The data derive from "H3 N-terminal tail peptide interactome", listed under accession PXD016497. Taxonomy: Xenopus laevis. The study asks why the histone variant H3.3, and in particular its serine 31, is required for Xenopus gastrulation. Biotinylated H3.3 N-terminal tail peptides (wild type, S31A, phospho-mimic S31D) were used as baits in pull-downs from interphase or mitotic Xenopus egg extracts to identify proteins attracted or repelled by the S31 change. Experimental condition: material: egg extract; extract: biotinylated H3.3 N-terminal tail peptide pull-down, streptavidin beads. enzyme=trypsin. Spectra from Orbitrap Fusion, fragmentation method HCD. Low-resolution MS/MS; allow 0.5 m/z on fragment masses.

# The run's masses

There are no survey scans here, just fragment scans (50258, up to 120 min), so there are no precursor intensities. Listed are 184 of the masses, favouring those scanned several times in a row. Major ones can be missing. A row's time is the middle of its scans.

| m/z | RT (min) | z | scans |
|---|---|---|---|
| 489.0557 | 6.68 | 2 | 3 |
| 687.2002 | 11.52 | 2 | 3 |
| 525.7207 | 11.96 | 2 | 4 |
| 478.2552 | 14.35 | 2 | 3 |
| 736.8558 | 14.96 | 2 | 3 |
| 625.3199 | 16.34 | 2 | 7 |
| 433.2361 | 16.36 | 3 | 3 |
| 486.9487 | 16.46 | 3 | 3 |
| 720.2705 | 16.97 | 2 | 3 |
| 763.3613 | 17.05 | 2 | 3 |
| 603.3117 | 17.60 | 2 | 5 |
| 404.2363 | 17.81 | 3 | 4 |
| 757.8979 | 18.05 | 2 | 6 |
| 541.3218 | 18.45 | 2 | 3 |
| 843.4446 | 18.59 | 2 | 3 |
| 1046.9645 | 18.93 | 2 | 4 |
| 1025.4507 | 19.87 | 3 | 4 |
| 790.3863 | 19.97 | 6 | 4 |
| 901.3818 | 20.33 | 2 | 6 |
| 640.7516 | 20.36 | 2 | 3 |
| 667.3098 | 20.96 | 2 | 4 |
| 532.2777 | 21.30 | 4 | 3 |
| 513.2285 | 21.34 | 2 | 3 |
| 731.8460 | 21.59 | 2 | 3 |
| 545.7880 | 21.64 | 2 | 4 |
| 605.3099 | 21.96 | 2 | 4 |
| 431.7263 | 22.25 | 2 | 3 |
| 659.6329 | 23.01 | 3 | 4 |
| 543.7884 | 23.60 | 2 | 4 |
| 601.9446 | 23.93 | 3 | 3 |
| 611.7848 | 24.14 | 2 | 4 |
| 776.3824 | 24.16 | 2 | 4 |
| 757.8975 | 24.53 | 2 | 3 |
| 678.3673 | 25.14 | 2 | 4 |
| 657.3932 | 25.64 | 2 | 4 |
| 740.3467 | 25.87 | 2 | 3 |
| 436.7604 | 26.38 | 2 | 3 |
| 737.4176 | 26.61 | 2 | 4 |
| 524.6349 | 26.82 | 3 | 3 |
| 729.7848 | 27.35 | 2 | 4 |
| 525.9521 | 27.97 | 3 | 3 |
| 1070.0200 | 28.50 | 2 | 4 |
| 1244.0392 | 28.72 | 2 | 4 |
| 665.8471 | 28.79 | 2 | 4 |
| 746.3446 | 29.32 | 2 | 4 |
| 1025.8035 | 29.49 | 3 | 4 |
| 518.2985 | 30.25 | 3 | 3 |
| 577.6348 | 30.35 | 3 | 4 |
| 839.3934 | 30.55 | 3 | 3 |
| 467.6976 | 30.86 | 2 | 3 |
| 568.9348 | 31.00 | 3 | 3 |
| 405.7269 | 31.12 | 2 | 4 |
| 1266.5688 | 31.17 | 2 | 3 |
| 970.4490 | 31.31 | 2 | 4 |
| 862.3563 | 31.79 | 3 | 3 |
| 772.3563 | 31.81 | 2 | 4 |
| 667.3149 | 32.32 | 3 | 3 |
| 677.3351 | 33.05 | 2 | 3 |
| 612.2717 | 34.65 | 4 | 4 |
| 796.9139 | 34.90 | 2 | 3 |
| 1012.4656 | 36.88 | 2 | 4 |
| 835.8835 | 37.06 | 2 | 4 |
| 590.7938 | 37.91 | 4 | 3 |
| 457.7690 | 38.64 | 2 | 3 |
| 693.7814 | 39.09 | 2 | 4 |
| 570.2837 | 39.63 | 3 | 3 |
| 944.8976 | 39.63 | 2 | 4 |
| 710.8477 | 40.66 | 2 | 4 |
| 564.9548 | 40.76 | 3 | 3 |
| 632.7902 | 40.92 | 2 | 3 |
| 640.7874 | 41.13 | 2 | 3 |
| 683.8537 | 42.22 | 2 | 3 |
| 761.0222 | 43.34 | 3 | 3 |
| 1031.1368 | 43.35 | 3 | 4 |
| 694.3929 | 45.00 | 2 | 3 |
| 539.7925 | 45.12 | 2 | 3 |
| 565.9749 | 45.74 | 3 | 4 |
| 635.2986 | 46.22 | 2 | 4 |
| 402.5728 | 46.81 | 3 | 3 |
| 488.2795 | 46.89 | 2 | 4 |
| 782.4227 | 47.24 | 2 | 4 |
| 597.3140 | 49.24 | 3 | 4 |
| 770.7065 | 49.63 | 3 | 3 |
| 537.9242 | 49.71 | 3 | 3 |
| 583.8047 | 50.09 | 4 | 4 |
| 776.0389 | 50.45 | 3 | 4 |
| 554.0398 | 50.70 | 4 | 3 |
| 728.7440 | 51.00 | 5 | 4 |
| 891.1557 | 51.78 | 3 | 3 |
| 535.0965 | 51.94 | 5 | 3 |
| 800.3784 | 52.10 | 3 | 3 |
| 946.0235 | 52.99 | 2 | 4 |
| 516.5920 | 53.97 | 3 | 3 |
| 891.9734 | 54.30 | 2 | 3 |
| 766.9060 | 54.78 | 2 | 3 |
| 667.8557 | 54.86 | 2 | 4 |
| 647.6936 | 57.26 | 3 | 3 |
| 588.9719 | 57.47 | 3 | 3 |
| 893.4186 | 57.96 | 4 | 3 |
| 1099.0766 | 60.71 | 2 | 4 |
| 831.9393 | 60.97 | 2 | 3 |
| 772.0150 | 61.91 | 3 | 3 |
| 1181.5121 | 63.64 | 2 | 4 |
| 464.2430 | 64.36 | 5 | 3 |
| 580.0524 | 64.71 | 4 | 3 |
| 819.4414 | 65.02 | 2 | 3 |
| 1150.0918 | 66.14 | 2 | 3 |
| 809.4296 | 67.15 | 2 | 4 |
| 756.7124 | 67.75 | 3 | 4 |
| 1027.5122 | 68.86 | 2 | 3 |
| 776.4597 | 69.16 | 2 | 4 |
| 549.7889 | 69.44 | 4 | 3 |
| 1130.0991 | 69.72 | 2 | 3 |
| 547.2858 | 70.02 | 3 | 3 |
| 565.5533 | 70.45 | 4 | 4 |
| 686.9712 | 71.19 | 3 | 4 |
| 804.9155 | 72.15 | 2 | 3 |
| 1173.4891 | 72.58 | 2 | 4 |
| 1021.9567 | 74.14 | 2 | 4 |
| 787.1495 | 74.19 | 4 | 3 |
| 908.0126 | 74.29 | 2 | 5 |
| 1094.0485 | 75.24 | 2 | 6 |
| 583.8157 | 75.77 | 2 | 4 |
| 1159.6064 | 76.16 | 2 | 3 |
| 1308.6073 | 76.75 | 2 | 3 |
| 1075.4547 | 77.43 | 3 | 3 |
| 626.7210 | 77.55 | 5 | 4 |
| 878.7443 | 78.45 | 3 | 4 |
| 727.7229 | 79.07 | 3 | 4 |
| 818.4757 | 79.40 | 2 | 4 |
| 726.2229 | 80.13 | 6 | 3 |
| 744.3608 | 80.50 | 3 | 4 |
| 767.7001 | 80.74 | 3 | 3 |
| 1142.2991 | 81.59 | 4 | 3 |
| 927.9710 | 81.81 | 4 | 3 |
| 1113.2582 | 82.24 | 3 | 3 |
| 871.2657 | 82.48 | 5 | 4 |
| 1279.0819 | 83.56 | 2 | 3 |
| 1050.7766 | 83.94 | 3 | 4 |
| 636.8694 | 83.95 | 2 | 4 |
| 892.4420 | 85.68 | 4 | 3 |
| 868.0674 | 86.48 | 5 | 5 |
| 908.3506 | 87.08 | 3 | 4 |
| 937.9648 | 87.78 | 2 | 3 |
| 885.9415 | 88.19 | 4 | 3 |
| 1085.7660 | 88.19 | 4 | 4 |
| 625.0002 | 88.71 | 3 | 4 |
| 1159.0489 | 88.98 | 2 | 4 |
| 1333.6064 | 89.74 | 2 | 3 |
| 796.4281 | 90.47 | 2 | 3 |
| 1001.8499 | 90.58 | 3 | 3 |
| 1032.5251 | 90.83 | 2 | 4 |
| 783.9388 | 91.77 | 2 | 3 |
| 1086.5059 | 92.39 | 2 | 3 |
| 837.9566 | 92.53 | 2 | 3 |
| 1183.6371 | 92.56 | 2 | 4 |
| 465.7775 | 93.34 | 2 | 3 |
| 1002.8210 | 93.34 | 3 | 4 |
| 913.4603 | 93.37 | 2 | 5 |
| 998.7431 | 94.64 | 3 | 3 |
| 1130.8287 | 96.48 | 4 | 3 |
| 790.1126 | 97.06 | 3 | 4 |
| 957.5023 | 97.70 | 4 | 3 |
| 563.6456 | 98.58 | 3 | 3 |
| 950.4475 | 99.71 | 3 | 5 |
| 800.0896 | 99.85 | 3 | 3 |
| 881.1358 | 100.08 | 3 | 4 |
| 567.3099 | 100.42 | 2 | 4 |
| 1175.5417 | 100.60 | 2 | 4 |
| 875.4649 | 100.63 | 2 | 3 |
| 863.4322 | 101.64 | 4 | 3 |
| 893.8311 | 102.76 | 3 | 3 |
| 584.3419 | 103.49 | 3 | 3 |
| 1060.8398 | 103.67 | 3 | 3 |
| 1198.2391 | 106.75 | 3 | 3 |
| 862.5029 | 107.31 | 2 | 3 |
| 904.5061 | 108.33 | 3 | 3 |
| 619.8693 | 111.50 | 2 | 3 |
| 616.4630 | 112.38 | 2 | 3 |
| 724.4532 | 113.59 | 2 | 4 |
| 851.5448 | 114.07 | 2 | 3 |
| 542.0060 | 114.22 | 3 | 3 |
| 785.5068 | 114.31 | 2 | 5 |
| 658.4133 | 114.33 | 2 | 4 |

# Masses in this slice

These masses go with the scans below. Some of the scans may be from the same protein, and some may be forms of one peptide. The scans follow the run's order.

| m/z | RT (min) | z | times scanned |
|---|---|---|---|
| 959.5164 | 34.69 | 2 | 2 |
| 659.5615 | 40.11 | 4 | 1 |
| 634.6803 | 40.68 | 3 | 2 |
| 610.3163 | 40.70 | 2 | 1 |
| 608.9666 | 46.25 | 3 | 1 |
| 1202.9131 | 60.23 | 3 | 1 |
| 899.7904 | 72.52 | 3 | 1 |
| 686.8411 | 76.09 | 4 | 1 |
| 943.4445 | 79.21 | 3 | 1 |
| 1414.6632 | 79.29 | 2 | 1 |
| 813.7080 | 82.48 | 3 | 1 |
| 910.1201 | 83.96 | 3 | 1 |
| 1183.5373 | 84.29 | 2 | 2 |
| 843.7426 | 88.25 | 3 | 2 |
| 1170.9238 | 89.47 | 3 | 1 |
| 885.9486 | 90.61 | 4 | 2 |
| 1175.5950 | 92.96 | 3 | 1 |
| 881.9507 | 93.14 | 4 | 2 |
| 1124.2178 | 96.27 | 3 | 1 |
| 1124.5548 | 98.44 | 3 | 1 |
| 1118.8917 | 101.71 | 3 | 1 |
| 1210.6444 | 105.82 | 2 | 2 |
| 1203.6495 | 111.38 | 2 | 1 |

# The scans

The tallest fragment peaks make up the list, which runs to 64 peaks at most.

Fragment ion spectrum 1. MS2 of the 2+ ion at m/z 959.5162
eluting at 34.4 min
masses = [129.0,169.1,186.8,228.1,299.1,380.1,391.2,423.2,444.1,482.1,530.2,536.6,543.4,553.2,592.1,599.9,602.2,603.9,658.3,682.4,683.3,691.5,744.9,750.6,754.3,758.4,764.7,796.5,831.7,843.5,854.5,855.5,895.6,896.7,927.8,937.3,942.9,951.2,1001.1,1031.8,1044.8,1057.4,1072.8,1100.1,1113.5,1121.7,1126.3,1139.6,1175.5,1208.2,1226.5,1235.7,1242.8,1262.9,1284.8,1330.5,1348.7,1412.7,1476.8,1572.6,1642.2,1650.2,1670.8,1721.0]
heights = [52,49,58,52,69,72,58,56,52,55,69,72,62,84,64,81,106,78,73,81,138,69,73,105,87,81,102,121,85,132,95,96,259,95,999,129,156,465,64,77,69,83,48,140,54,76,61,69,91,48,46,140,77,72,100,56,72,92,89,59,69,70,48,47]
Possible peptides:
1) KALEQLNGFELAGRPM(ox)K [firm, 99%]
Source protein: RNA-binding protein 39 (rbm39.L, A0A8J0TUF5)
Ion assignments: 895.6 (y(16)^2), 1235.7 (y(11)), 683.3 (b(6)), 764.7 (b(14)^2), 854.5 (b(8)), 1476.8 (y(13)), 553.2 (b(5)-NH3), 1121.7 (y(10)), 658.3 (y(6)-NH3), 1348.7 (y(12)), 530.2 (y(4)-NH3), 391.2 (y(3)), 1113.5 (b(10)-NH3), 129.0 (y(1)-H2O)

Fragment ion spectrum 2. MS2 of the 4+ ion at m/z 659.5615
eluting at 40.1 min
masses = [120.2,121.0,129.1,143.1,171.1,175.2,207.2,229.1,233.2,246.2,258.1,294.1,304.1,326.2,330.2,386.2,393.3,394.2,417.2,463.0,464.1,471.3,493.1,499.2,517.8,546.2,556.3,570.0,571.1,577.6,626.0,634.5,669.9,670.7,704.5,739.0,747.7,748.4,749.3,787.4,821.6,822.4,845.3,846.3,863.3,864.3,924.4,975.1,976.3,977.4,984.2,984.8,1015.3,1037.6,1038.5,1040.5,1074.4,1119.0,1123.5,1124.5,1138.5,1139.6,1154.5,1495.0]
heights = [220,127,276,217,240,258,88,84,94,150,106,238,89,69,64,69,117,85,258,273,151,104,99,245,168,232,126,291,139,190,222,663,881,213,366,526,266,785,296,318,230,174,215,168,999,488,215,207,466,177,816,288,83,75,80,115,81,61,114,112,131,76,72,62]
Possible peptides:
1) VGHVTERTDASNASSFLDSDELER [firm, 99%]
Source protein: RNA-binding protein 39 (rbm39.L, A0A8J0TUF5)
Ion assignments: 863.3 (y(7)), 669.9 (b(13)^2), 748.4 (y(6)), 634.5 (b(12)^2), 864.3 (y(7) M+1), 976.3 (y(8)), 704.5 (b(14)-H2O^2), 749.3 (y(6) M+1), 129.1 (a(2)), 175.2 (y(1)), 417.2 (y(3)), 294.1 (b(3)), 546.2 (y(4)), 120.2 (immonium F), 845.3 (y(7)-H2O), 577.6 (b(11)^2), 393.3 (b(4)), 1123.5 (y(9)), 304.1 (y(2)), 1038.5 (a(10))

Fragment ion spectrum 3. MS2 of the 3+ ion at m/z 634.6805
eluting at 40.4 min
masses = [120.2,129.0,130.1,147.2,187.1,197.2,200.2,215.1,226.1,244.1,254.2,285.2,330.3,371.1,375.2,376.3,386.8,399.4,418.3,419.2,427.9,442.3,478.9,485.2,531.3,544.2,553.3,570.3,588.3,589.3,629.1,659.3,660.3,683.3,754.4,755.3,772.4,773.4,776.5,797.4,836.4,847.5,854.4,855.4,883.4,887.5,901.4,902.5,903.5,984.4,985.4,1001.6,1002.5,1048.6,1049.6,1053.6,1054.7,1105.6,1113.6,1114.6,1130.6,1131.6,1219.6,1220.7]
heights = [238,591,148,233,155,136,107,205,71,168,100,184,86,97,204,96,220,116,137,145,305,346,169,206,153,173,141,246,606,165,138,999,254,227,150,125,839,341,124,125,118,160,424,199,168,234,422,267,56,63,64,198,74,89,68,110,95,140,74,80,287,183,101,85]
Compared with scan 1, this peptide measures about 16.00 Da lighter. Shared peaks include scan 1's b(6) and b(8). Moved by the same mass, divided by the ion's charge: that scan's y(3) to 375.2, y(10) to 1105.6, y(11) to 1219.6, y(16)^2 to 887.5.
Possible peptides:
1) KALEQLNGFELAGRPMK [firm, 99%]
Source protein: RNA-binding protein 39 (rbm39.L, A0A8J0TUF5)
Ion assignments: 659.3 (y(6)), 772.4 (y(7)), 588.3 (y(5)), 129.0 (y(1)-H2O), 854.4 (b(8)), 901.4 (y(8)), 442.3 (b(4) or y(8)-H2O^2), 773.4 (y(7) M+1), 427.9 (b(8)^2), 1130.6 (b(10)), 902.5 (y(8) M+1), 660.3 (y(6) M+1), 570.3 (b(5)), 120.2 (immonium F), 887.5 (y(16)^2), 147.2 (y(1)), 683.3 (b(6)), 386.8 (y(7)^2), 375.2 (y(3)), 855.4 (b(8) M+1), 1001.6 (b(9)), 285.2 (a(3)), 1131.6 (b(10) M+1), 544.2 (y(10)-H2O^2), 883.4 (y(8)-H2O), 589.3 (y(5) M+1), 531.3 (y(4)), 754.4 (y(7)-H2O), 553.3 (y(10)^2 or b(5)-NH3), 1105.6 (y(10)), 797.4 (b(7)), 836.4 (b(8)-H2O), 399.4 (b(7)^2), 200.2 (b(2)), 1219.6 (y(11)), 1048.6 (y(9)), 330.3 (y(6)^2), 1220.7 (y(11) M+1), 1002.5 (b(9) M+1), 1113.6 (b(10)-NH3), 1049.6 (y(9) M+1), 984.4 (b(9)-NH3)

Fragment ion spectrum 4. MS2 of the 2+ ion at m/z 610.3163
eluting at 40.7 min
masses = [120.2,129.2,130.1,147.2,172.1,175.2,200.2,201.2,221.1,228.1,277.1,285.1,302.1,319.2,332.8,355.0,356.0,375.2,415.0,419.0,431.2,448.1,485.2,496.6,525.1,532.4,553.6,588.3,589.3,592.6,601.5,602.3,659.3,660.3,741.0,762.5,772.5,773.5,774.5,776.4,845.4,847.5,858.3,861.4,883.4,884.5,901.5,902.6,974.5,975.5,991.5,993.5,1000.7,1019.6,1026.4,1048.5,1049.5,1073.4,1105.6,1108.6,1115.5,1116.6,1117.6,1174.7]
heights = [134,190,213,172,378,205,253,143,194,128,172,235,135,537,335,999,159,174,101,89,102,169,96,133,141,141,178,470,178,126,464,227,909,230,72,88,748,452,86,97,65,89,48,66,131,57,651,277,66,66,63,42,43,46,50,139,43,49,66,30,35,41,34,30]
Against scan 3, the neutral mass is about 682.40 Da lighter. Shared peaks include that scan's y(1), y(3), y(5), y(6), y(7), y(8), y(9) and y(10). Shifted by that mass: scan 3's b(8) to 172.1 (b(2) here), b(9) to 319.2 (b(3) here), b(10) to 448.1 (b(4) here).
Possible peptides:
1) NGFELAGRPMK [firm, 99%]
Source protein: RNA-binding protein 39 (rbm39.L, A0A8J0TUF5)
Ion assignments: 659.3 (y(6)), 772.5 (y(7)), 901.5 (y(8)), 319.2 (b(3)), 588.3 (y(5)), 601.5 (p-H2O^2), 773.5 (y(7) M+1), 172.1 (b(2)), 902.6 (y(8) M+1), 660.3 (y(6) M+1), 130.1 (y(1)-NH3), 589.3 (y(5) M+1), 553.6 (y(10)^2), 375.2 (y(3)), 147.2 (y(1)), 448.1 (b(4)), 525.1 (y(9)^2), 1048.5 (y(9)), 302.1 (b(3)-NH3), 431.2 (b(4)-NH3), 1105.6 (y(10)), 845.4 (b(8)), 1073.4 (b(10)), 1049.5 (y(9) M+1)

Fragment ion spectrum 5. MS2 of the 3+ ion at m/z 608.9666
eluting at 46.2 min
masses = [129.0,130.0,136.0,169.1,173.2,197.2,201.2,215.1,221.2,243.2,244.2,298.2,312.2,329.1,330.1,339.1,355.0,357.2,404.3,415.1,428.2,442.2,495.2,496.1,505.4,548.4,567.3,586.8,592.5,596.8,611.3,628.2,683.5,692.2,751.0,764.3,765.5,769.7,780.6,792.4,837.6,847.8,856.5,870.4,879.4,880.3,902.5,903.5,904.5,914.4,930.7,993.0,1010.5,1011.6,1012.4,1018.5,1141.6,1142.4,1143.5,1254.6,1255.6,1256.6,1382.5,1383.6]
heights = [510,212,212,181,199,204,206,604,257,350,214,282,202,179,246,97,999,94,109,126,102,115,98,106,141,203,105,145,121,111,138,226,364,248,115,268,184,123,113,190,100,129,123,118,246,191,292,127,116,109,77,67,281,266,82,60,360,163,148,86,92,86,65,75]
Possible peptides:
1) IESIQLMMDSETGRSK [firm, 99%]
Source protein: RNA-binding protein 39 (rbm39.L, A0A8J0TUF5)
Ion assignments: 215.1 (a(2)), 129.0 (y(1)-H2O), 1141.6 (y(10)), 243.2 (b(2)), 1010.5 (y(9)), 764.3 (y(7)), 692.2 (y(12)^2), 879.4 (y(8)), 330.1 (b(3)), 628.2 (y(11)^2), 548.4 (y(5)), 312.2 (b(3)-H2O), 1142.4 (y(10) M+1), 856.5 (y(15)^2), 1254.6 (y(11)), 1382.5 (y(12))

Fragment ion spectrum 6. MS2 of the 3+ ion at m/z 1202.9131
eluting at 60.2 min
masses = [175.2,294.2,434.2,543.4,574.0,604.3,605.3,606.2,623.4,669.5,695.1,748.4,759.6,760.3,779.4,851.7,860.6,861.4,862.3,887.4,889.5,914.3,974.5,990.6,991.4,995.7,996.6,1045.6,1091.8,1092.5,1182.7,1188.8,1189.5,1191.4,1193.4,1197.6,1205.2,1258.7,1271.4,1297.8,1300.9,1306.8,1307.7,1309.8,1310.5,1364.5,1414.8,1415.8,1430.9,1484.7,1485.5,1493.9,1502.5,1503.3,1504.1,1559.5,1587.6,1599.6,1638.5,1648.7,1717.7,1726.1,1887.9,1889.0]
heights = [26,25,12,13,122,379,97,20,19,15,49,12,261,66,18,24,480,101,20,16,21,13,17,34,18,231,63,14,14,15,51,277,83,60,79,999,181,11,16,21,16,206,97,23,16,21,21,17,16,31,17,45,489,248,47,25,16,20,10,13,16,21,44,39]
Possible peptides:
1) VGHVTERTDASNASSFLDSDELERTGIDLGTTGR [firm, 99%]
Source protein: RNA-binding protein 39 (rbm39.L, A0A8J0TUF5)
Ion assignments: 1502.5 (b(28)^2), 860.6 (y(16)^2), 604.3 (y(6)), 759.6 (y(14)^2), 995.7 (y(28)^3 or b(9)), 1306.8 (y(25)^2), 574.0 (y(11)^2), 695.1 (y(13)^2), 1887.9 (b(18)), 1889.0 (b(18) M+1), 990.6 (y(10)), 175.2 (y(1)), 294.2 (b(3)), 889.5 (y(9)), 1414.8 (y(27)^2), 1726.1 (y(32)^2), 1364.5 (y(26)^2), 1297.8 (y(25)-H2O^2), 991.4 (y(10) M+1), 779.4 (b(7))

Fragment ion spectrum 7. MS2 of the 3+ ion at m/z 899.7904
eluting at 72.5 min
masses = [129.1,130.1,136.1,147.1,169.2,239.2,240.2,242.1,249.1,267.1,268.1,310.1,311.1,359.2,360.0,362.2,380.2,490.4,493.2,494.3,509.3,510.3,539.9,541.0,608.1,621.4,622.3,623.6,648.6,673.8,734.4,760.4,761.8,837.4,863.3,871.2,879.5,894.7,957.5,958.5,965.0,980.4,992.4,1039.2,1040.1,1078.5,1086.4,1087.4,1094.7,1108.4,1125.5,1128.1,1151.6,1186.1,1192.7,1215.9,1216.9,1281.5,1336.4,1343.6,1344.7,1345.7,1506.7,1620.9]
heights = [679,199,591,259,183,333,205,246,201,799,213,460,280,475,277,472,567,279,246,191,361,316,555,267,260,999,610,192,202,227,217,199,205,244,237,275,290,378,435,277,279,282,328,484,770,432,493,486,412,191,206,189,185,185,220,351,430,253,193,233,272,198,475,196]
Possible peptides:
1) HELLQPFNVLYEKEGEYVAQYK [firm, 99%]
Source protein: Proliferation-associated protein 2G4 (Pa2g4, Q7ZXR5)
Ion assignments: 621.4 (b(5)), 267.1 (b(2)), 129.1 (y(1)-H2O), 136.1 (immonium Y), 380.2 (b(3)), 539.9 (b(9)^2), 1086.4 (y(9)), 1039.2 (y(17)^2), 1506.7 (y(12)), 362.2 (b(3)-H2O), 310.1 (y(2)), 957.5 (y(8)), 1078.5 (b(9)), 509.3 (y(4)), 1215.9 (y(20)^2), 239.2 (a(2)), 490.4 (b(8)^2), 958.5 (y(8) M+1), 871.2 (b(14)^2), 608.1 (y(10)^2 or y(5)), 147.1 (y(1)), 493.2 (b(4)), 1343.6 (y(11)), 249.1 (b(2)-H2O)

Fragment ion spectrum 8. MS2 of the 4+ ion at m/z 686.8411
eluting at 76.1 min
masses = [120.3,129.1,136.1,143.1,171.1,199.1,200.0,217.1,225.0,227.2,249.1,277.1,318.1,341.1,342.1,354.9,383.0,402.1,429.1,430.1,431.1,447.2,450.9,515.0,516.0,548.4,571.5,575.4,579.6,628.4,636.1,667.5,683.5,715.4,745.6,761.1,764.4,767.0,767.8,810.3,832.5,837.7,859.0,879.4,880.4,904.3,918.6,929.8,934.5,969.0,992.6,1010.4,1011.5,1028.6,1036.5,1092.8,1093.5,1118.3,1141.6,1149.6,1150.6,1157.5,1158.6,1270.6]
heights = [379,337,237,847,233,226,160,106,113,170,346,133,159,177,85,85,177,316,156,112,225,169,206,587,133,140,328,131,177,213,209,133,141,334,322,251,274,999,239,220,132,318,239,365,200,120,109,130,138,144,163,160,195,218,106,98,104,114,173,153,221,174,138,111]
Compared with scan 5, this peptide measures about 919.46 Da heavier. Recurring here: scan 5's y(5), y(7), y(8) and y(9).
Possible peptides:
1) GIFEPFGRIESIQLM(ox)MDSETGRSK [fair, 80%]
2) GIFEPFGRIESIQLMM(ox)DSETGRSK [speculative, 15%]
Same sequence; the site is what is uncertain.
Source protein: RNA-binding protein 39 (rbm39.L, A0A8J0TUF5)
Ion assignments (best match): 767.0 (y(20)^3), 143.1 (a(2)), 120.3 (immonium F), 879.4 (y(8)), 129.1 (y(1)-H2O), 837.7 (b(22)^3), 764.4 (y(7)), 859.0 (y(22)^3 or b(15)-H2O^2), 171.1 (b(2)), 880.4 (y(8) M+1), 383.0 (y(7)^2), 1157.5 (y(10)), 447.2 (y(4) or b(4)), 1010.4 (y(9)), 318.1 (b(3)), 429.1 (b(4)-H2O or y(4)-H2O), 1149.6 (y(20)^2 or b(20)^2), 548.4 (y(5)), 1158.6 (y(10) M+1), 904.3 (b(8)), 1270.6 (y(11)), 217.1 (y(2)-NH3)

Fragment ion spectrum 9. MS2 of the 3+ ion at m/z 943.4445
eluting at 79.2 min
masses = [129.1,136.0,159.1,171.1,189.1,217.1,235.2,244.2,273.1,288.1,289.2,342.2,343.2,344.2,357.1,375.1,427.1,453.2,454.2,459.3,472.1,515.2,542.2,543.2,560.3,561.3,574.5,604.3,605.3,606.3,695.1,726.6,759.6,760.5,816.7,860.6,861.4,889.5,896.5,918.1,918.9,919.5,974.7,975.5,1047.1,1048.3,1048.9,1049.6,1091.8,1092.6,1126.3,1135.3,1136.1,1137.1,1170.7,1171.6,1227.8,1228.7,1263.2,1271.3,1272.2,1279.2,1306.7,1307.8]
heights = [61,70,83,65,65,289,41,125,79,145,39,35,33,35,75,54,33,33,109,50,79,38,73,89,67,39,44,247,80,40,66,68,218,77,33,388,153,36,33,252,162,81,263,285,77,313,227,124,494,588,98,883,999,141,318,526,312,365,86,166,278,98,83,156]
Compared with scan 6, this peptide measures about 778.41 Da lighter. The peaks in common include that scan's y(6), y(9), y(13)^2, y(14)^2, y(16)^2 and y(25)^2.
Possible peptides:
1) TDASNASSFLDSDELERTGIDLGTTGR [firm, 99%]
Source protein: RNA-binding protein 39 (rbm39.L, A0A8J0TUF5)
Ion assignments: 1135.3 (y(21)^2), 1091.8 (y(20)^2), 860.6 (y(16)^2), 1170.7 (y(22)^2), 1048.3 (y(19)^2), 1227.8 (y(23)^2), 217.1 (b(2)), 974.7 (y(18)^2), 918.1 (y(17)^2), 604.3 (y(6)), 759.6 (y(14)^2), 1271.3 (y(24)^2), 288.1 (b(3)), 1126.3 (y(21)-H2O^2), 543.2 (b(6)-NH3), 1306.7 (y(25)^2), 605.3 (y(6) M+1), 472.1 (b(5)-NH3), 357.1 (b(4)-H2O), 542.2 (b(6)-H2O), 560.3 (b(6)), 695.1 (y(13)^2), 189.1 (a(2)), 375.1 (b(4)), 889.5 (y(9))

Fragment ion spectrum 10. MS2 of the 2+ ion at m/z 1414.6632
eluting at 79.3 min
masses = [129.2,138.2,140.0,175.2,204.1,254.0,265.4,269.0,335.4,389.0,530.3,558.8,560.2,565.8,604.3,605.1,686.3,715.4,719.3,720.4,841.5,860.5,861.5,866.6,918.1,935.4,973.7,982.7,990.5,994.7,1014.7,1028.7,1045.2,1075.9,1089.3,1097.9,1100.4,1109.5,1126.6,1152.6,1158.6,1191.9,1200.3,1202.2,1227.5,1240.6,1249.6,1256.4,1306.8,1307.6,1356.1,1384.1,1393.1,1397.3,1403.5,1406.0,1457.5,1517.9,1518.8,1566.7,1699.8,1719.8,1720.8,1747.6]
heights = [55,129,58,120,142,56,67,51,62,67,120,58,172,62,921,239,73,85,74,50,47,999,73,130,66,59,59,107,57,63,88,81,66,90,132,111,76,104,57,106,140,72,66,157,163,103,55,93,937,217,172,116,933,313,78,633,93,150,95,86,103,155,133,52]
The same neutral mass as scan 9, in a different charge state and at about the same time. The peaks in common include that scan's b(6), y(6), y(16)^2, y(17)^2, y(23)^2 and y(25)^2.
Possible peptides:
1) TDASNASSFLDSDELERTGIDLGTTGR [good, 90%]
Source protein: RNA-binding protein 39 (rbm39.L, A0A8J0TUF5)
Ion assignments: 860.5 (y(16)^2), 1306.8 (y(25)^2), 604.3 (y(6)), 1406.0 (p-H2O^2), 560.2 (b(6)), 1227.5 (y(23)^2), 1719.8 (y(16)), 1517.9 (y(14)), 1720.8 (y(16) M+1), 175.2 (y(1)), 1109.5 (b(11)), 1518.8 (y(14) M+1), 719.3 (y(7)), 918.1 (y(17)^2), 990.5 (y(10))

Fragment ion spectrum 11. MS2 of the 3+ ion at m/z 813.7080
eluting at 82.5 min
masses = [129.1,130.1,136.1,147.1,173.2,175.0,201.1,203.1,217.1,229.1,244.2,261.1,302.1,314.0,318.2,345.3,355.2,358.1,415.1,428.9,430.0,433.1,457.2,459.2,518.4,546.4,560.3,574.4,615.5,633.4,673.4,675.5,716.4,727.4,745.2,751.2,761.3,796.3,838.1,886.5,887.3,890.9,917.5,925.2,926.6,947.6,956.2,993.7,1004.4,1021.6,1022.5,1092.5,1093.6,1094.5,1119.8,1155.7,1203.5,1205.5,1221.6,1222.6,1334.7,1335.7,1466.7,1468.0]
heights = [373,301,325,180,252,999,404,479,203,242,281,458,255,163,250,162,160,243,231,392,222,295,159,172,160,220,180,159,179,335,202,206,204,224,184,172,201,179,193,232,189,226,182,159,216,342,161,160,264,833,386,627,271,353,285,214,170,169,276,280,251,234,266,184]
Possible peptides:
1) MADDIDIEAMLEAPYQKDENK [firm, 98%]
Source protein: RNA-binding protein 39 (rbm39.L, A0A8J0TUF5)
Ion assignments: 175.0 (a(2)), 1021.6 (y(8)), 1092.5 (y(9)), 203.1 (b(2)), 261.1 (y(2)), 1022.5 (y(8) M+1), 129.1 (y(1)-H2O), 947.6 (y(16)^2), 633.4 (y(5)), 136.1 (immonium Y), 433.1 (b(4)), 1221.6 (y(10)), 1093.6 (y(9) M+1), 1004.4 (y(17)^2 or y(8)-NH3), 1334.7 (y(11)), 318.2 (b(3)), 1335.7 (y(11) M+1), 415.1 (b(4)-H2O), 546.4 (b(5)), 217.1 (b(4)^2), 761.3 (y(6)), 147.1 (y(1))

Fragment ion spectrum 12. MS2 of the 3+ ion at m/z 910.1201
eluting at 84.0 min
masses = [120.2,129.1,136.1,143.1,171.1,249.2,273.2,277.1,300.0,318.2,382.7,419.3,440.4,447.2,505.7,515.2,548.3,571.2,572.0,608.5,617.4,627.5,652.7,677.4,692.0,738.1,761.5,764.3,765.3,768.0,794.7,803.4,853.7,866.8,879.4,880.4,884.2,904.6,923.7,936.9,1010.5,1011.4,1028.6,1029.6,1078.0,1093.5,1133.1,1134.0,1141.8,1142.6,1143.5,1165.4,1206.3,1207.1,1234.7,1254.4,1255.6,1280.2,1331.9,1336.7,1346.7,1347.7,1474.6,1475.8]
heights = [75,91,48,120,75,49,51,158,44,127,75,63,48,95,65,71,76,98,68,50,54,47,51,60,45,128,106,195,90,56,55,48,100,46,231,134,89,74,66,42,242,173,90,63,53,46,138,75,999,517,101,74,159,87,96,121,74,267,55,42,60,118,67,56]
Against scan 5, the neutral mass is about 903.46 Da heavier. The peaks in common include scan 5's y(5), y(7), y(8), y(9), y(11) and y(12)^2.
Possible peptides:
1) GIFEPFGRIESIQLMMDSETGRSK [firm, 99%]
Source protein: RNA-binding protein 39 (rbm39.L, A0A8J0TUF5)
Ion assignments: 1141.8 (y(20)^2 or b(20)^2), 1010.5 (y(9)), 879.4 (y(8)), 764.3 (y(7)), 1011.4 (y(9) M+1), 1206.3 (y(21)^2), 880.4 (y(8) M+1), 738.1 (b(13)^2), 318.2 (b(3)), 1254.4 (y(11)), 143.1 (a(2)), 761.5 (y(20)^3), 853.7 (y(22)^3), 571.2 (y(10)^2 or y(15)^3), 447.2 (b(4) or y(4)), 129.1 (y(1)-H2O), 765.3 (y(7) M+1), 548.3 (y(5)), 171.1 (b(2)), 382.7 (y(7)^2), 120.2 (immonium F), 1255.6 (y(11) M+1), 1474.6 (b(13)), 505.7 (y(9)^2), 419.3 (a(4)), 1346.7 (b(12)), 677.4 (y(6)), 1475.8 (b(13) M+1), 794.7 (b(14)^2), 617.4 (b(11)^2), 440.4 (y(8)^2), 1093.5 (y(19)^2), 692.0 (y(12)^2)

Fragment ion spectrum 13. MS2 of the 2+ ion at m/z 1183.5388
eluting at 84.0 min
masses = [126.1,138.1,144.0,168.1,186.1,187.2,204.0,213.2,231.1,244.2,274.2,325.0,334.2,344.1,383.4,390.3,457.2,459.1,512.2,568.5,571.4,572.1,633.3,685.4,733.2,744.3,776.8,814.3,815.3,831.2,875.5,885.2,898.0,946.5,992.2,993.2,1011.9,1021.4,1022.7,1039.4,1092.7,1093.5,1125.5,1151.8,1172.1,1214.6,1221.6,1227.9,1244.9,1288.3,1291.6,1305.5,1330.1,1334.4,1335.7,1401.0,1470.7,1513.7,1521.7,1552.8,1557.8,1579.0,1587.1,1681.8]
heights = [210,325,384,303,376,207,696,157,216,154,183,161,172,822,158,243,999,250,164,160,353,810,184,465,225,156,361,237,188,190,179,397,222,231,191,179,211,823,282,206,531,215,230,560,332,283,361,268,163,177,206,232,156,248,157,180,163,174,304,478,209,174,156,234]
Compared with scan 11, this peptide measures about 73.04 Da lighter. Shared peaks include scan 11's y(5), y(8), y(9) and y(10).
Possible peptides:
1) (ac)-ADDIDIEAM(ox)LEAPYQKDENK [firm, 99%]
Source protein: RNA-binding protein 39 (rbm39.L, A0A8J0TUF5)
Ion assignments: 457.2 (b(4)), 1021.4 (y(8)), 344.1 (b(3)), 572.1 (b(5)), 1092.7 (y(9)), 1552.8 (y(13)), 685.4 (b(6)), 885.2 (b(8)), 776.8 (y(13)^2), 1221.6 (y(10)), 390.3 (y(3)), 814.3 (b(7)), 1681.8 (y(14)), 946.5 (y(16)-H2O^2), 898.0 (y(15)^2), 1093.5 (y(9) M+1), 1011.9 (y(17)^2), 633.3 (y(5)), 744.3 (y(6)-NH3), 244.2 (y(2)-NH3)

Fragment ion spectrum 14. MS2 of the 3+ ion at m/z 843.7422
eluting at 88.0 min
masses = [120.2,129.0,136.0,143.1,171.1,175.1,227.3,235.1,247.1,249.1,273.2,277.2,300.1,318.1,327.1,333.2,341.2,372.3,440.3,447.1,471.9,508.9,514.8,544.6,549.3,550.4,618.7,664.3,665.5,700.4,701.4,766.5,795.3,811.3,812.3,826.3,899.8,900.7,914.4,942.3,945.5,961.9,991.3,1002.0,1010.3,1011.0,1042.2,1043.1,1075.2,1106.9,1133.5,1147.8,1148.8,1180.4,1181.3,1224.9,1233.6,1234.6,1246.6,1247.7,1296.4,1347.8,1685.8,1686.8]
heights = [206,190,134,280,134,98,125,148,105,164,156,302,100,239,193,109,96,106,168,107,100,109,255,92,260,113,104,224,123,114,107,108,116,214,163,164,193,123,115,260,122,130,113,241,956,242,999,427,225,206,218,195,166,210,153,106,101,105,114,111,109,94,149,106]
Compared with scan 12, the neutral mass is about 199.13 Da lighter. The peaks in common include that scan's b(2) and b(3). Moved by the same mass, divided by the ion's charge: scan 12's y(21)^2 to 1106.9 (y(19)^2 here).
Possible peptides:
1) GIFEPFGRIESIQLM(ox)MDSETGR [tentative, 55%]
2) GIFEPFGRIESIQLMM(ox)DSETGR [tentative, 40%]
Same sequence; the site is what is uncertain.
Source protein: RNA-binding protein 39 (rbm39.L, A0A8J0TUF5)
Ion assignments (best match): 1042.2 (y(18)^2), 143.1 (a(2)), 549.3 (y(5)), 942.3 (y(8)), 318.1 (b(3)), 664.3 (y(6)), 1180.4 (y(20)^2), 120.2 (immonium F), 1106.9 (y(19)^2), 171.1 (b(2)), 795.3 (y(7)), 991.3 (b(17)^2), 550.4 (y(5) M+1), 333.2 (y(3)), 1296.4 (y(11)), 447.1 (b(4)), 1233.6 (b(11)), 471.9 (y(8)^2), 300.1 (b(3)-H2O), 175.1 (y(1))

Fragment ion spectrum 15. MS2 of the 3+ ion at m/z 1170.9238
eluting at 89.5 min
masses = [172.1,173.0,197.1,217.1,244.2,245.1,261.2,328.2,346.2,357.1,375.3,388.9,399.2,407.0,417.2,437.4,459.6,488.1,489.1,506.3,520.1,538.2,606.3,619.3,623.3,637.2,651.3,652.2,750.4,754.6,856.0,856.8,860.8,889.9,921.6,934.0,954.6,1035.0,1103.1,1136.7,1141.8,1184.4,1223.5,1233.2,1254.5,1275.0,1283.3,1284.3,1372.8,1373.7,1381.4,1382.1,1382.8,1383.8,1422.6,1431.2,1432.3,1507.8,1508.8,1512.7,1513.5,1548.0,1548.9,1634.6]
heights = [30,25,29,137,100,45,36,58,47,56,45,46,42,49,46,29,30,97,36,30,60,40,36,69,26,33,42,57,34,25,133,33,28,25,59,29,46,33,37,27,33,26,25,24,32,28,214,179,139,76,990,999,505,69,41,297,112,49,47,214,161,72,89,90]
Possible peptides:
1) MITAAYVPVPTYHSLFPDSMTSTQPLFPSRR [good, 90%]
Source protein: a variant or close relative of RNA-binding protein 39 (rbm39.L, A0A8J0TUF5)
Ion assignments: 1381.4 (y(24)^2), 1512.7 (y(26)^2), 1283.3 (y(22)^2), 217.1 (a(2)), 856.0 (y(22)^3), 488.1 (b(5)), 1548.0 (y(27)^2), 328.2 (b(3)-H2O), 1507.8 (y(13)), 1508.8 (y(13) M+1), 346.2 (b(3)), 417.2 (b(4)), 651.3 (b(6)), 399.2 (b(4)-H2O), 489.1 (b(5) M+1), 750.4 (b(7)), 934.0 (y(16)^2), 1184.4 (y(20)^2), 754.6 (y(13)^2)

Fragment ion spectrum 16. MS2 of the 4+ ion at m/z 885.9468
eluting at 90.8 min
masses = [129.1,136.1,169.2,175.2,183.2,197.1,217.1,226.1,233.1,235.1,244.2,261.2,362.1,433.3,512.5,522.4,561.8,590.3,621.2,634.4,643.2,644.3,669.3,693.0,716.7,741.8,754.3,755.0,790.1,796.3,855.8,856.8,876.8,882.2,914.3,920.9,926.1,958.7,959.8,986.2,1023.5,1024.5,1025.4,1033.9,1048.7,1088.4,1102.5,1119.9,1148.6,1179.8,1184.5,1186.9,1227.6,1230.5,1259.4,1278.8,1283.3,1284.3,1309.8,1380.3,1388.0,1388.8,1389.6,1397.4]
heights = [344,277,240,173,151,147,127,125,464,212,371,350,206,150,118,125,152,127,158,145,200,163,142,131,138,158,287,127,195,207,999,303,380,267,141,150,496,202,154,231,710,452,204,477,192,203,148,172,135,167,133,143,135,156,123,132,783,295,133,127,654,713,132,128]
Possible peptides:
1) M(ox)ITAAYVPLPTYHSLFPDSMTSTQPLFPSRR [good, 90%]
Source protein: RNA-binding protein 39 (rbm39.L, A0A8J0TUF5)
Ion assignments: 855.8 (y(22)^3), 1283.3 (y(22)^2), 1388.0 (y(24)^2), 926.1 (y(24)^3), 1033.9 (y(18)^2), 233.1 (a(2)), 261.2 (b(2)), 136.1 (immonium Y), 362.1 (b(3)), 175.2 (y(1)), 433.3 (b(4)), 1102.5 (y(19)^2), 1184.5 (y(20)^2)

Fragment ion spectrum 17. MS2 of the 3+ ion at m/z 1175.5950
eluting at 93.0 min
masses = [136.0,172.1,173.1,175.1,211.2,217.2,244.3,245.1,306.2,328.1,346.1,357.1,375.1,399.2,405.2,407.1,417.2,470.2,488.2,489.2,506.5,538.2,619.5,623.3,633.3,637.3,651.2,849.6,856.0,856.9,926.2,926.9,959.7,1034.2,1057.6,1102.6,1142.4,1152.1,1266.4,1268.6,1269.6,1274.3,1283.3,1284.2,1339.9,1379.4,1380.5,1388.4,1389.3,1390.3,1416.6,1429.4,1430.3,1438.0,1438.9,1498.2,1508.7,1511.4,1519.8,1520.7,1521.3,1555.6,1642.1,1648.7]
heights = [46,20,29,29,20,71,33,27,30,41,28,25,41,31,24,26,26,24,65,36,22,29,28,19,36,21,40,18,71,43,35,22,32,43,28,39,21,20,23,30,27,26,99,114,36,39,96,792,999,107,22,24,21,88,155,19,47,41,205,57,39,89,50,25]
Against scan 16, the neutral mass is about 15.99 Da lighter. The peaks in common include that scan's y(1), y(18)^2, y(19)^2, y(22)^2 and y(24)^2. Moved by the same mass: scan 16's b(3) to 346.1, b(4) to 417.2.
Possible peptides:
1) MITAAYVPLPTYHSLFPDSMTSTQPLFPSRR [good, 90%]
Source protein: RNA-binding protein 39 (rbm39.L, A0A8J0TUF5)
Ion assignments: 1388.4 (y(24)^2), 1283.3 (y(22)^2), 1438.0 (y(25)^2), 217.2 (a(2)), 488.2 (b(5)), 136.0 (immonium Y), 1034.2 (y(18)^2), 328.1 (b(3)-H2O), 651.2 (b(6)), 1102.6 (y(19)^2), 1339.9 (y(23)^2), 633.3 (b(6)-H2O), 399.2 (b(4)-H2O), 175.1 (y(1)), 1057.6 (b(10)), 346.1 (b(3)), 417.2 (b(4)), 470.2 (b(5)-H2O)

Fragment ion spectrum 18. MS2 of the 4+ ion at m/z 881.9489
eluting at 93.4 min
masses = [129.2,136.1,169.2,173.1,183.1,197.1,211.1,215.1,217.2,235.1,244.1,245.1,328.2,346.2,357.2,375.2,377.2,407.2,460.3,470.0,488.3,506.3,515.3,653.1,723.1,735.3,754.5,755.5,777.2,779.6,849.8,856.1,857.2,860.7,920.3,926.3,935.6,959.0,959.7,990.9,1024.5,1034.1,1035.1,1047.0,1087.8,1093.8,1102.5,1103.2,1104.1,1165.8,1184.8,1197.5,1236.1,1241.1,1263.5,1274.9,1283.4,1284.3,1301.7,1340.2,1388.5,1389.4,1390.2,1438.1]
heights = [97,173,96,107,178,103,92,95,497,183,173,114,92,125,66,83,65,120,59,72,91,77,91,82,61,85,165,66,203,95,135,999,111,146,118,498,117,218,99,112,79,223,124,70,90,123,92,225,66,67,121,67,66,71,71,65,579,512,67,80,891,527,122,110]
Same neutral mass as scan 17, at another charge and at about the same time. The peaks in common include that scan's b(3), b(5), y(18)^2, y(19)^2, y(22)^2, y(24)^2 and y(25)^2.
Possible peptides:
1) MITAAYVPLPTYHSLFPDSMTSTQPLFPSRR [good, 90%]
Source protein: RNA-binding protein 39 (rbm39.L, A0A8J0TUF5)
Ion assignments: 856.1 (y(22)^3), 1388.5 (y(24)^2), 1283.4 (y(22)^2), 926.3 (y(24)^3), 217.2 (a(2)), 1034.1 (y(18)^2), 959.0 (y(25)^3), 136.1 (immonium Y), 754.5 (y(13)^2), 860.7 (y(15)^2), 346.2 (b(3)), 1093.8 (y(19)-H2O^2), 990.9 (y(17)^2), 1438.1 (y(25)^2), 328.2 (b(3)-H2O), 1102.5 (y(19)^2), 488.3 (b(5)), 515.3 (y(4)), 1263.5 (b(23)^2), 460.3 (a(5))

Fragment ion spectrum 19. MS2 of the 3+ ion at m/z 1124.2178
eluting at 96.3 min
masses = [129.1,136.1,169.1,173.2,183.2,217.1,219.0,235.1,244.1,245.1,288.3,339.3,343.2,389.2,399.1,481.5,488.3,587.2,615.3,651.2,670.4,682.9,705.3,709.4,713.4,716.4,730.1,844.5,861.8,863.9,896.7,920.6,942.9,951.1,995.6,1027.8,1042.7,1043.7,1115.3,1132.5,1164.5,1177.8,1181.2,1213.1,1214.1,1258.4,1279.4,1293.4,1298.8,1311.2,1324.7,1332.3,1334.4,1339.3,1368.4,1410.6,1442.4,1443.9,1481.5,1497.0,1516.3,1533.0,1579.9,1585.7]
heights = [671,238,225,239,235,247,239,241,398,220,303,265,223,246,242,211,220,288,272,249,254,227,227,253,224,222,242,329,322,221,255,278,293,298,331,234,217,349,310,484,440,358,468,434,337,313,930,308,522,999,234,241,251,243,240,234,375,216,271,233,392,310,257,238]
Relative to scan 15, this peptide measures about 140.12 Da lighter. The peaks in common include scan 15's b(5) and b(6). Moved by the same mass, divided by the ion's charge: scan 15's y(16)^2 to 863.9 (y(15)^2 here), y(22)^2 to 1213.1 (y(21)^2 here), y(24)^2 to 1311.2 (y(23)^2 here), y(26)^2 to 1442.4 (y(25)^2 here).
Possible peptides:
1) MITAAYVPVPTYHSLFPDSM(ox)TSTQPLFPSR [good, 90%]
Source protein: a variant or close relative of RNA-binding protein 39 (rbm39.L, A0A8J0TUF5)
Ion assignments: 1311.2 (y(23)^2), 1164.5 (y(20)^2), 1213.1 (y(21)^2), 1442.4 (y(25)^2), 1043.7 (b(10)), 844.5 (y(7)), 920.6 (y(16)^2), 1579.9 (y(14)), 896.7 (b(16)^2), 651.2 (b(6)), 217.1 (a(2)), 389.2 (a(4)), 399.1 (b(4)-H2O), 136.1 (immonium Y), 716.4 (y(6)), 863.9 (y(15)^2), 488.3 (b(5))

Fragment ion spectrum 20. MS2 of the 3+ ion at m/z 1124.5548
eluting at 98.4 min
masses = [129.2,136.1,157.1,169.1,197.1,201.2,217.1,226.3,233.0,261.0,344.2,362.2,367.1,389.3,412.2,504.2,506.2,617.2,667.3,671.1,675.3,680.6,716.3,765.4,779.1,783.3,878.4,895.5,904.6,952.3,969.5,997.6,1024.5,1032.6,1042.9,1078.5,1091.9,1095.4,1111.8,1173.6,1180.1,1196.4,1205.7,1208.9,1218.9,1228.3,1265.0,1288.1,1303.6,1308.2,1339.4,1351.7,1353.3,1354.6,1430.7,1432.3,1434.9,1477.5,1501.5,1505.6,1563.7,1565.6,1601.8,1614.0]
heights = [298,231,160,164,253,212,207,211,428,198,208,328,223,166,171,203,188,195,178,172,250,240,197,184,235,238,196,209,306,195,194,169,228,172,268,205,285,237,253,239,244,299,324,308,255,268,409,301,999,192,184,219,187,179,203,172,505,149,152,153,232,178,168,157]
Possible peptides:
1) M(ox)ITAAYVPVPTYHSLFPDSMTSTQPLFPSR picked at isotope +1 [good, 90%]
Source protein: a variant or close relative of RNA-binding protein 39 (rbm39.L, A0A8J0TUF5)
Ion assignments: 1303.6 (y(23)^2), 233.0 (a(2)), 1265.0 (y(11)), 362.2 (b(3)), 904.6 (b(16)^2), 1563.7 (y(14)), 136.1 (immonium Y), 1024.5 (y(18)^2), 1351.7 (y(12)), 895.5 (b(16)-H2O^2), 344.2 (b(3)-H2O), 504.2 (b(5)), 261.0 (b(2)), 716.3 (y(6)), 506.2 (y(4)), 667.3 (b(6)), 1032.6 (y(9)), 157.1 (y(1)-H2O), 1505.6 (y(27)^2)

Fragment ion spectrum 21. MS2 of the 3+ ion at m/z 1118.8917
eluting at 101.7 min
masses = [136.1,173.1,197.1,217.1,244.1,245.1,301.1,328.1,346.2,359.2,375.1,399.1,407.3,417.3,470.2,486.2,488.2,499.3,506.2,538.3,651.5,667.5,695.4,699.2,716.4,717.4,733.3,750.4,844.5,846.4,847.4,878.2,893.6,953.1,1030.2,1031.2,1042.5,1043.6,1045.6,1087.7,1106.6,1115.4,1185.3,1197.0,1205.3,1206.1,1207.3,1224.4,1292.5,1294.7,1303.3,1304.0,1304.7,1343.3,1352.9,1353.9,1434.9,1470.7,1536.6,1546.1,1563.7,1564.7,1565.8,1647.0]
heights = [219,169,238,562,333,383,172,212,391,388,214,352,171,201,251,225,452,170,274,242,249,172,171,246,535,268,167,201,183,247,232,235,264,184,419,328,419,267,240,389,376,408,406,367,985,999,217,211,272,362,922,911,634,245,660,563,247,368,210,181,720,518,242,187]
Relative to scan 19, the neutral mass is about 15.98 Da lighter. Shared peaks include that scan's b(5), y(6) and y(7). Shifted by that mass, divided by the ion's charge: scan 19's y(14) to 1563.7, y(21)^2 to 1205.3, y(23)^2 to 1303.3.
Possible peptides:
1) MITAAYVPVPTYHSLFPDSMTSTQPLFPSR [firm, 99%]
Source protein: a variant or close relative of RNA-binding protein 39 (rbm39.L, A0A8J0TUF5)
Ion assignments: 1205.3 (y(21)^2), 1303.3 (y(23)^2), 1563.7 (y(14)), 1352.9 (y(24)^2), 217.1 (a(2)), 716.4 (y(6)), 1564.7 (y(14) M+1), 488.2 (b(5)), 346.2 (b(3)), 359.2 (y(3)), 245.1 (b(2)), 506.2 (y(4)), 717.4 (y(6) M+1), 470.2 (b(5)-H2O), 136.1 (immonium Y), 328.1 (b(3)-H2O), 417.3 (b(4)), 750.4 (b(7)), 844.5 (y(7))

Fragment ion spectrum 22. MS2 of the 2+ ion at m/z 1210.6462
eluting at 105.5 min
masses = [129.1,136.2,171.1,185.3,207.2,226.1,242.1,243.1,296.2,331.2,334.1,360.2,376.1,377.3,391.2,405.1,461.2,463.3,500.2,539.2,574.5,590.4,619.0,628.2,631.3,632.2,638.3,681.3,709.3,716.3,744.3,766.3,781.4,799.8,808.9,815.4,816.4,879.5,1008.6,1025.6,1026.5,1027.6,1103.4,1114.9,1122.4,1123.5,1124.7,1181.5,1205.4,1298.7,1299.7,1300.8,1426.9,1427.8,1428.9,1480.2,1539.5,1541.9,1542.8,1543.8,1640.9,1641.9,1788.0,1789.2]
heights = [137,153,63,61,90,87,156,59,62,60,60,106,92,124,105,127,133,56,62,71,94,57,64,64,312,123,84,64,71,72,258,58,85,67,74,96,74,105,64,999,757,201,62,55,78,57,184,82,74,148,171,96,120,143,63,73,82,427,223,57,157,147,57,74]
Possible peptides:
1) GIAYVEFVDQSSVPLAIGLTGQR [firm, 99%]
Source protein: a variant or close relative of RNA-binding protein 39 (rbm39.L, A0A8J0TUF5)
Ion assignments: 1025.6 (y(10)), 1026.5 (y(10) M+1), 1541.9 (y(15)), 631.3 (y(6)), 744.3 (y(7)), 1542.8 (y(15) M+1), 1124.7 (y(11)), 1640.9 (y(16)), 242.1 (b(3)), 136.2 (immonium Y), 1298.7 (y(13)), 1641.9 (y(16) M+1), 461.2 (y(4)), 405.1 (b(4)), 377.3 (a(4)), 632.2 (y(6) M+1), 1426.9 (y(14)), 360.2 (y(3)), 879.5 (b(8)), 815.4 (y(8)), 574.5 (y(5)), 1181.5 (a(11)), 1122.4 (b(10)), 171.1 (b(2)), 1123.5 (b(10) M+1), 1788.0 (y(17))

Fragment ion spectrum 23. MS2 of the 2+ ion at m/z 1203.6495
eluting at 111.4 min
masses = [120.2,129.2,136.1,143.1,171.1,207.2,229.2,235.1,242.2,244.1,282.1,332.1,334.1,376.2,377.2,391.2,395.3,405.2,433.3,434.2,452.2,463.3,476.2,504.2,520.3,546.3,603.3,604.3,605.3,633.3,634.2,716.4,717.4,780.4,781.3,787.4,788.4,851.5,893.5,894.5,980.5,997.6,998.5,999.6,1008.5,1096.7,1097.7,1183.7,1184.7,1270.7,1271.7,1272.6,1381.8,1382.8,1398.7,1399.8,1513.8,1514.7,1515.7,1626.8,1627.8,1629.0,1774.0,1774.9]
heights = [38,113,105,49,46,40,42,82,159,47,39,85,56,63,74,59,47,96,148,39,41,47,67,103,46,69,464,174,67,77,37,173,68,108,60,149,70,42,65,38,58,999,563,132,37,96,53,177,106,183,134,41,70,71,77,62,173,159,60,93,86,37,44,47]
Possible peptides:
1) GIAYVEFLDQSSVPLAIGLTGQK [firm, 99%]
Source protein: RNA-binding protein 39 (rbm39.L, A0A8J0TUF5)
Ion assignments: 997.6 (y(10)), 998.5 (y(10) M+1), 603.3 (y(6)), 1270.7 (y(13)), 1183.7 (y(12)), 604.3 (y(6) M+1), 716.4 (y(7)), 1513.8 (y(15)), 1514.7 (y(15) M+1), 242.2 (b(3)), 787.4 (y(8)), 433.3 (y(4)), 1271.7 (y(13) M+1), 129.2 (y(1)-H2O or y(2)-H2O^2), 780.4 (b(7)), 1184.7 (y(12) M+1), 136.1 (immonium Y), 504.2 (b(5)), 405.2 (b(4)), 1096.7 (y(11)), 1626.8 (y(16)), 1627.8 (y(16) M+1), 332.1 (y(3)), 1398.7 (y(14)), 633.3 (b(6)), 377.2 (a(4)), 1382.8 (y(14)-NH3 M+1), 788.4 (y(8) M+1), 1381.8 (y(14)-NH3), 546.3 (y(5)), 717.4 (y(7) M+1), 476.2 (a(5)), 893.5 (b(8)), 1399.8 (y(14) M+1), 781.3 (b(7) M+1), 1097.7 (y(11) M+1), 143.1 (a(2)), 1774.9 (y(17) M+1), 171.1 (b(2)), 1774.0 (y(17)), 434.2 (y(4) M+1), 120.2 (immonium F), 894.5 (b(8) M+1), 634.2 (b(6) M+1), 1008.5 (b(9))

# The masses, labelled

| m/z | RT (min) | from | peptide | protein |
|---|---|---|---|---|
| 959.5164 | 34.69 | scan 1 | KALEQLNGFELAGRPM(ox)K | rbm39.L |
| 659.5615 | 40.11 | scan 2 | VGHVTERTDASNASSFLDSDELER | rbm39.L |
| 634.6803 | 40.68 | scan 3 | KALEQLNGFELAGRPMK | rbm39.L |
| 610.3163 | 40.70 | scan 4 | NGFELAGRPMK | rbm39.L |
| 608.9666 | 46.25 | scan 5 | IESIQLMMDSETGRSK | rbm39.L |
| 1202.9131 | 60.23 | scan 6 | VGHVTERTDASNASSFLDSDELERTGIDLGTTGR | rbm39.L |
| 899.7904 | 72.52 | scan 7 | HELLQPFNVLYEKEGEYVAQYK | Pa2g4 |
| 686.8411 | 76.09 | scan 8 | GIFEPFGRIESIQLM(ox)MDSETGRSK (site uncertain) | rbm39.L |
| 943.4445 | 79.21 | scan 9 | TDASNASSFLDSDELERTGIDLGTTGR | rbm39.L |
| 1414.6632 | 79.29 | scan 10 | TDASNASSFLDSDELERTGIDLGTTGR | rbm39.L |
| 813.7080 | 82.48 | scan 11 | MADDIDIEAMLEAPYQKDENK | rbm39.L |
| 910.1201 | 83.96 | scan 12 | GIFEPFGRIESIQLMMDSETGRSK | rbm39.L |
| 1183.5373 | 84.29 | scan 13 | (ac)-ADDIDIEAM(ox)LEAPYQKDENK | rbm39.L |
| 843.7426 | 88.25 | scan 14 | GIFEPFGRIESIQLM(ox)MDSETGR (site uncertain) | rbm39.L |
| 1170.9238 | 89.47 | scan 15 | MITAAYVPVPTYHSLFPDSMTSTQPLFPSRR | a variant or close relative of rbm39.L |
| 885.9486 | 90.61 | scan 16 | M(ox)ITAAYVPLPTYHSLFPDSMTSTQPLFPSRR | rbm39.L |
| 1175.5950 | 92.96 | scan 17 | MITAAYVPLPTYHSLFPDSMTSTQPLFPSRR | rbm39.L |
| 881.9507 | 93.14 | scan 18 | MITAAYVPLPTYHSLFPDSMTSTQPLFPSRR | rbm39.L |
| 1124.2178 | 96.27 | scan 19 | MITAAYVPVPTYHSLFPDSM(ox)TSTQPLFPSR | a variant or close relative of rbm39.L |
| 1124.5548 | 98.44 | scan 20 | M(ox)ITAAYVPVPTYHSLFPDSMTSTQPLFPSR picked at isotope +1 | a variant or close relative of rbm39.L |
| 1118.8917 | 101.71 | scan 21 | MITAAYVPVPTYHSLFPDSMTSTQPLFPSR | a variant or close relative of rbm39.L |
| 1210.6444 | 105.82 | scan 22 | GIAYVEFVDQSSVPLAIGLTGQR | a variant or close relative of rbm39.L |
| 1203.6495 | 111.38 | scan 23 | GIAYVEFLDQSSVPLAIGLTGQK | rbm39.L |

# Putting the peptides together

- Scans 1, 2, 3, 4, 5, 6, 8, 9, 10, 11, 12, 13, 14, 15, 16, 17, 18, 19, 20, 21, 22 and 23: 15 peptides of RNA-binding protein 39 (rbm39.L, A0A8J0TUF5) or of its close relatives.